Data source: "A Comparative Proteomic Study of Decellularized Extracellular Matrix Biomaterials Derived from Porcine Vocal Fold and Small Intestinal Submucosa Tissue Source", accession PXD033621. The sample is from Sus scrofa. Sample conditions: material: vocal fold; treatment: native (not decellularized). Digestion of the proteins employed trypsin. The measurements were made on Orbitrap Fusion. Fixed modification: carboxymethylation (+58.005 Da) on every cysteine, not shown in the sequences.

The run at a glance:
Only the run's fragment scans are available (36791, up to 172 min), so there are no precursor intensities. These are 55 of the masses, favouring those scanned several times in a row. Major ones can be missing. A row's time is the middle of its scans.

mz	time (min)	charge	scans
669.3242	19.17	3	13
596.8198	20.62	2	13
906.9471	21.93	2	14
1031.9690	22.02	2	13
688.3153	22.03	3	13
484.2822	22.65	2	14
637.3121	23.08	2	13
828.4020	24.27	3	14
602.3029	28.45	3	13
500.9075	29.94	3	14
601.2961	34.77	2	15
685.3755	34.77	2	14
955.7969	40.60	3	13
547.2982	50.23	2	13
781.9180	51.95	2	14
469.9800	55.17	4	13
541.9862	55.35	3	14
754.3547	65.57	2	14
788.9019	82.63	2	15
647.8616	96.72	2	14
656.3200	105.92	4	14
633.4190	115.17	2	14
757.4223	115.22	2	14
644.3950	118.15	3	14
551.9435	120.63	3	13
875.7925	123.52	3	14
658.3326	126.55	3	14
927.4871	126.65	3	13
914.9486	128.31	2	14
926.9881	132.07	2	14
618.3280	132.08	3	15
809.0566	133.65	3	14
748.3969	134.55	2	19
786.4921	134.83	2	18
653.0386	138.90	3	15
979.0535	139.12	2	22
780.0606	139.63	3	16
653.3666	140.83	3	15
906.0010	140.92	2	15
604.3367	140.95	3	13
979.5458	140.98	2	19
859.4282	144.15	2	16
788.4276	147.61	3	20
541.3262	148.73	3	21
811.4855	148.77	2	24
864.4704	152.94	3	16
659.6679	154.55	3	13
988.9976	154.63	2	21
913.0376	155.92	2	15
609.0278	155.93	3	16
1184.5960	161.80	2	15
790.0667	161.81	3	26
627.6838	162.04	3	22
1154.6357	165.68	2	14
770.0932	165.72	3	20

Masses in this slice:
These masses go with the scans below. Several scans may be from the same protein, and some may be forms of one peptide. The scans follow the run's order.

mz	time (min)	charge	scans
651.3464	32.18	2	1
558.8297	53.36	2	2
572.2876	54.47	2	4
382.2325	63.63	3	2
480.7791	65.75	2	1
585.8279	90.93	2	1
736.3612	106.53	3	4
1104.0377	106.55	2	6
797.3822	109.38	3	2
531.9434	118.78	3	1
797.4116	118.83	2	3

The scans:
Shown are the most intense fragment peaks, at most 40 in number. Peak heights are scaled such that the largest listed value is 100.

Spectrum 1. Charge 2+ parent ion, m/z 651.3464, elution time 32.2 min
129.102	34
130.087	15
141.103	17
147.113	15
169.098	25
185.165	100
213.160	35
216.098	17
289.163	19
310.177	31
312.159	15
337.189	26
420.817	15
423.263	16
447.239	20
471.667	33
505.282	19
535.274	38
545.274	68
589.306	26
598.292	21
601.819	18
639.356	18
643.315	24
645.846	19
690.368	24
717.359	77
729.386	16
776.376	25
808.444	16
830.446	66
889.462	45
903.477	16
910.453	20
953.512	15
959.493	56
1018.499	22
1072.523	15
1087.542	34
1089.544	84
Peak labels: 185.165 a2 | 1089.544 y9 | 545.274 y9++ | 213.160 b2 | 129.102 y1-H2O | 690.368 y5 | 1018.499 y8 | 447.239 y3 | 601.819 y10++ | 903.477 y7 | 147.113 y1 | 1072.523 y9-NH3 | 130.087 y1-NH3
Possible sequences:
* VIADNVKDWNK | 0.99

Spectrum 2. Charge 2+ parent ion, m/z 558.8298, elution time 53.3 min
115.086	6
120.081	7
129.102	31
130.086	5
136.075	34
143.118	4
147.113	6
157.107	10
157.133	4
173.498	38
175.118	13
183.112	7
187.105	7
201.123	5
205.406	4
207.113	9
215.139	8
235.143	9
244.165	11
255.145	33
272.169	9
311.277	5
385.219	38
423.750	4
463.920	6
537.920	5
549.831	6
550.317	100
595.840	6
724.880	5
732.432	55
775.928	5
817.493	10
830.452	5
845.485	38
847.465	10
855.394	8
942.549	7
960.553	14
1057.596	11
Peak labels: 550.317 parent-NH3++ | 732.432 y6 | 385.219 b3 | 845.485 b7 | 136.075 imm Y | 255.145 y2-NH3 | 960.553 y8 | 175.118 y1 | 157.107 y1-H2O | 817.493 a7 | 847.465 y7 | 272.169 y2 | 942.549 b8 | 549.831 parent-H2O++ | 830.452 y7-NH3
Possible sequences:
* RIDALYLPR | 0.99

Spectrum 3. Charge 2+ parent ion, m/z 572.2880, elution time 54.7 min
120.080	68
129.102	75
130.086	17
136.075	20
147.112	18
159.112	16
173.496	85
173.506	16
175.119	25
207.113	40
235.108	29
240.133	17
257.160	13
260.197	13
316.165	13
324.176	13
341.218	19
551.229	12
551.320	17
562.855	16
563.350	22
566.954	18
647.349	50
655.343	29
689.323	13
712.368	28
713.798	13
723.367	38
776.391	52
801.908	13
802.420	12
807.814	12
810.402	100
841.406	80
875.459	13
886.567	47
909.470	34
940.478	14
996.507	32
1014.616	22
Peak labels: 810.402 y7 | 129.102 y1-H2O | 120.080 imm F | 207.113 a2 | 723.367 y6 | 909.470 y8 | 996.507 y9 | 235.108 b2 | 136.075 imm Y | 147.112 y1 | 551.320 y4 | 130.086 y1-NH3 | 316.165 b3-H2O | 260.197 y2
Possible sequences:
* FSVSGDYQLK | 0.99

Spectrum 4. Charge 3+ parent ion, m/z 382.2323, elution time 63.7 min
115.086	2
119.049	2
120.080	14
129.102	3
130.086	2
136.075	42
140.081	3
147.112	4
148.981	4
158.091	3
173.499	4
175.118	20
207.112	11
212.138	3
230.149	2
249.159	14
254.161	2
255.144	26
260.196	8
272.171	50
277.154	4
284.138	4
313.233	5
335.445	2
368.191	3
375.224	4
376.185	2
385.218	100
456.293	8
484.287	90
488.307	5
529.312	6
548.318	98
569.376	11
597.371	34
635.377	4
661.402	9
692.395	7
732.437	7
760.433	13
Peak labels: 385.218 b3 | 548.318 y4 | 484.287 b4 | 272.171 y2 | 136.075 imm Y | 597.371 b5 | 255.144 y2-NH3 | 175.118 y1 | 249.159 internal LY-CO | 760.433 b6 | 569.376 a5 | 661.402 y5 | 456.293 a4 | 732.437 a6 | 277.154 internal LY | 158.091 y1-NH3 | 368.191 b3-NH3 | 254.161 y2-H2O
Possible sequences:
* RIDVLYLPR | 0.99

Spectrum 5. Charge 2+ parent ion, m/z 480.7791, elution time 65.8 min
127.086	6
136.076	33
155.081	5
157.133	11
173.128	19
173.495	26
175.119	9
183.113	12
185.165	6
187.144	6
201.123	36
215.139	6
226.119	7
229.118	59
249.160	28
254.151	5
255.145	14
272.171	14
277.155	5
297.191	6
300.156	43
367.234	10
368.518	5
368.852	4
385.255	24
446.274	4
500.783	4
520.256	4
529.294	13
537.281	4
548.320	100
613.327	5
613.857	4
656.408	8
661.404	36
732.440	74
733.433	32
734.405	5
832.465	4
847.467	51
Compared with scan 2, this peptide measures about 156.10 Da lighter. The peaks in common include that scan's y1, y2, y6 and y7. Shifted by that mass: scan 2's b3 to 229.118 (b2 here).
Peak labels: 548.320 y4 | 732.440 y6 | 229.118 b2 | 847.467 y7 | 300.156 b3 | 201.123 a2 | 661.404 y5 | 136.076 imm Y | 249.160 internal LY-CO | 385.255 y3 | 272.171 y2 | 255.145 y2-NH3 | 175.119 y1 | 277.155 internal LY
Possible sequences:
* IDALYLPR | 0.99

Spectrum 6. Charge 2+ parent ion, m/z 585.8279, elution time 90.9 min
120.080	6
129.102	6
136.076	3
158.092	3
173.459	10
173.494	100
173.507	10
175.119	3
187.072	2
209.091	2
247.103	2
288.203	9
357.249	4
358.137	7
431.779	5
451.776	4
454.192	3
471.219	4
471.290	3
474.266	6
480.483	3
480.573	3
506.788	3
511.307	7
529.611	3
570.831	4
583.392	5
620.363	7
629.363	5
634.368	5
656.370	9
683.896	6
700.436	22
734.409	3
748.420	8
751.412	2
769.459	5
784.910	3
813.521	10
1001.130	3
Peak labels: 700.436 y6 | 813.521 y7 | 288.203 y2 | 358.137 b4 | 474.266 y4 | 471.219 b5 | 454.192 b5-NH3 | 175.119 y1 | 158.092 y1-NH3 | 471.290 y8++
Possible sequences:
* N[+0.9840]GGQILIADLR | 0.95

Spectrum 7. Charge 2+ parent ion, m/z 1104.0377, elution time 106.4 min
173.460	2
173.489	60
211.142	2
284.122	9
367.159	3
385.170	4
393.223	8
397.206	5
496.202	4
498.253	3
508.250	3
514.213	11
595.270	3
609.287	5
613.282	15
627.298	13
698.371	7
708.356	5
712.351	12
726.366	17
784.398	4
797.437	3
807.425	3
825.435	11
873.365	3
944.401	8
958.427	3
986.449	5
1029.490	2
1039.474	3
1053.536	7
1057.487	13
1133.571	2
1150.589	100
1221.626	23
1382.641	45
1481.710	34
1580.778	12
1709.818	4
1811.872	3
Peak labels: 1150.589 y10 | 1382.641 y12 | 1481.710 y13 | 1221.626 y11 | 726.366 b7 | 613.282 internal PADTEV | 1057.487 b10 | 627.298 b6 | 1580.778 y14 | 514.213 internal PADTE | 825.435 b8 | 284.122 internal PAD | 393.223 y3 | 698.371 a7 | 1053.536 y9 | 397.206 b4 | 609.287 b6-H2O | 986.449 b9 | 708.356 b7-H2O | 385.170 internal PADT | 784.398 y6 | 1709.818 y15 | 498.253 b5 | 508.250 y4 | 807.425 b8-H2O | 1039.474 b10-H2O | 797.437 a8 | 211.142 b2 | 1029.490 a10 | 1133.571 y10-NH3
Possible sequences:
* LPADTEVVCAPPTAYIDFAR | 0.99

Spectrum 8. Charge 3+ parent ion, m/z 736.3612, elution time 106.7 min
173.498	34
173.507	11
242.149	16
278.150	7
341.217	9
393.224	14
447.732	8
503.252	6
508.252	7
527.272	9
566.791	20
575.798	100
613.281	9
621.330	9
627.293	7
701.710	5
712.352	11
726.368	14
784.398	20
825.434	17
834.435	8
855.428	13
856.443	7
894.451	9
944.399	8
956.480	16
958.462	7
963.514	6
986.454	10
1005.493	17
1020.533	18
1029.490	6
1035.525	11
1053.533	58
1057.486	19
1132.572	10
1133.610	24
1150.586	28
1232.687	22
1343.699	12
The same neutral mass as scan 7, at another charge and at about the same time. Shared peaks include that scan's b8, b9, b10, y3, y4, y6, y9 and y10.
Peak labels: 575.798 y10++ | 1053.533 y9 | 1150.586 y10 | 784.398 y6 | 566.791 y10-H2O++ | 1057.486 b10 | 825.434 b8 | 956.480 y8 | 726.368 b7 | 393.224 y3 | 855.428 y7 | 1035.525 y9-H2O | 986.454 b9 | 1132.572 y10-H2O | 527.272 y9++ | 613.281 internal PADTEV | 621.330 y5 | 508.252 y4 | 627.293 b6 | 1029.490 a10
Possible sequences:
* LPADTEVVCAPPTAYIDFAR | 0.99

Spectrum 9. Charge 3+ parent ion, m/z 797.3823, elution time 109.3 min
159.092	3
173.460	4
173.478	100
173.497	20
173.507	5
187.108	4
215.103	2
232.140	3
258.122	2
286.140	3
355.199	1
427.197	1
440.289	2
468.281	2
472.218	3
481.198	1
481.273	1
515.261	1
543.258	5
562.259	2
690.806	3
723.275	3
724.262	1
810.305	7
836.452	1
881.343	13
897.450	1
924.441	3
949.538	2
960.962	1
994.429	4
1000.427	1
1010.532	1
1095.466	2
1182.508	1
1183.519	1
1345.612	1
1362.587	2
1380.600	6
Peak labels: 881.343 y8 | 810.305 y7 | 1380.600 y13 | 543.258 b5 | 187.108 a2 | 994.429 y9 | 924.441 y18++ | 159.092 imm W | 286.140 b3 | 232.140 y2 | 723.275 y6 | 472.218 b4 | 690.806 y13++ | 215.103 b2 | 468.281 internal PSIGL | 562.259 y5 | 1095.466 y10 | 1362.587 y13-H2O | 1183.519 y11 isotope | 897.450 b9 | 355.199 internal PSIG | 1182.508 y11 | 515.261 a5 | 1010.532 b10
Possible sequences:
* DVAWAPSIGLPTSTIASCSQDGR | 0.99

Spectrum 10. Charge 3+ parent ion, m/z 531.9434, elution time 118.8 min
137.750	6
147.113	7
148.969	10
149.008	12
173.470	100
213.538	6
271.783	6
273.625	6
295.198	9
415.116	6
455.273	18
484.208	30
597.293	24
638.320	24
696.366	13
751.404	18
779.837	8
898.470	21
Peak labels: 484.208 b5 | 638.320 y5 | 597.293 b6 | 898.470 y7 | 751.404 y6 | 696.366 b7 | 147.113 y1
Possible sequences:
* DPEAAIVFINDYVK | 0.90

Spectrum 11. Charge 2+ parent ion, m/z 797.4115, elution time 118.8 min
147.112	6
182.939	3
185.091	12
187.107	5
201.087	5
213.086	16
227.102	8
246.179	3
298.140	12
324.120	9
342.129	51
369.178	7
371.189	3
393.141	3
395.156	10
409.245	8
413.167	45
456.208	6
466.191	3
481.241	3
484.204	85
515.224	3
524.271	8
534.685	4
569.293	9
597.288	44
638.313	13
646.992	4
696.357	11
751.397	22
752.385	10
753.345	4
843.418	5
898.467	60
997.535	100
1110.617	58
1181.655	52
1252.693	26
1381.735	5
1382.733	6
The same neutral mass as scan 10, in a different charge state and at about the same time. Shared peaks include that scan's b5, b6, b7, y1, y5, y6 and y7.
Peak labels: 997.535 y8 | 484.204 b5 | 898.467 y7 | 1110.617 y9 | 1181.655 y10 | 342.129 b3 | 413.167 b4 | 597.288 b6 | 1252.693 y11 | 751.397 y6 | 213.086 b2 | 638.313 y5 | 185.091 a2 | 298.140 internal PEA | 696.357 b7 | 395.156 b4-H2O | 569.293 a6 | 324.120 b3-H2O | 227.102 internal PE | 524.271 y4 | 409.245 y3 | 369.178 internal PEAA | 456.208 a5 | 1382.733 y12 isotope | 147.112 y1 | 843.418 b8 | 1381.735 y12 | 201.087 internal EA | 393.141 internal NDY | 466.191 b5-H2O | 246.179 y2
Possible sequences:
* DPEAAIVFINDYVK | 0.99

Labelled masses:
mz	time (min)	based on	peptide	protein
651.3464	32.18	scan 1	VIADNVKDWNK	TPI1
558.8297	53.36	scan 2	RIDALYLPR	Serpin A3-8 (A0A4X1SFV1)
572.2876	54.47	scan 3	FSVSGDYQLK	Serpin A3-8 (A0A4X1SFV1)
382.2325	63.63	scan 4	RIDVLYLPR	a variant or close relative of Serpin A3-8 (A0A4X1SFV1)
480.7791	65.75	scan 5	IDALYLPR	Serpin A3-8 (A0A4X1SFV1)
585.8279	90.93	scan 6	N[+0.9840]GGQILIADLR	SEC13
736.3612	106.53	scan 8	LPADTEVVCAPPTAYIDFAR	TPI1
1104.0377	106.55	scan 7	LPADTEVVCAPPTAYIDFAR	TPI1
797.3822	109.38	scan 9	DVAWAPSIGLPTSTIASCSQDGR	SEC13
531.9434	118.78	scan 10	DPEAAIVFINDYVK	Serpin A3-8 (A0A4X1SFV1)
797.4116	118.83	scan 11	DPEAAIVFINDYVK	Serpin A3-8 (A0A4X1SFV1)

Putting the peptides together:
- Scans 1, 7 and 8: 2 peptides of Triosephosphate isomerase (TPI1, Q29371). These scans cover residues 34-53 and 150-160 of its 248 residues.
- Scans 2, 3, 4, 5, 10 and 11: 5 peptides of Serpin A3-8 (LOC396685, A0A4X1SFV1) or of its close relatives.
- Scans 6 and 9: 2 peptides of Protein SEC13 homolog (SEC13, A0A8W4FIU8). These scans cover residues 63-73 and 245-267 of its 350 residues.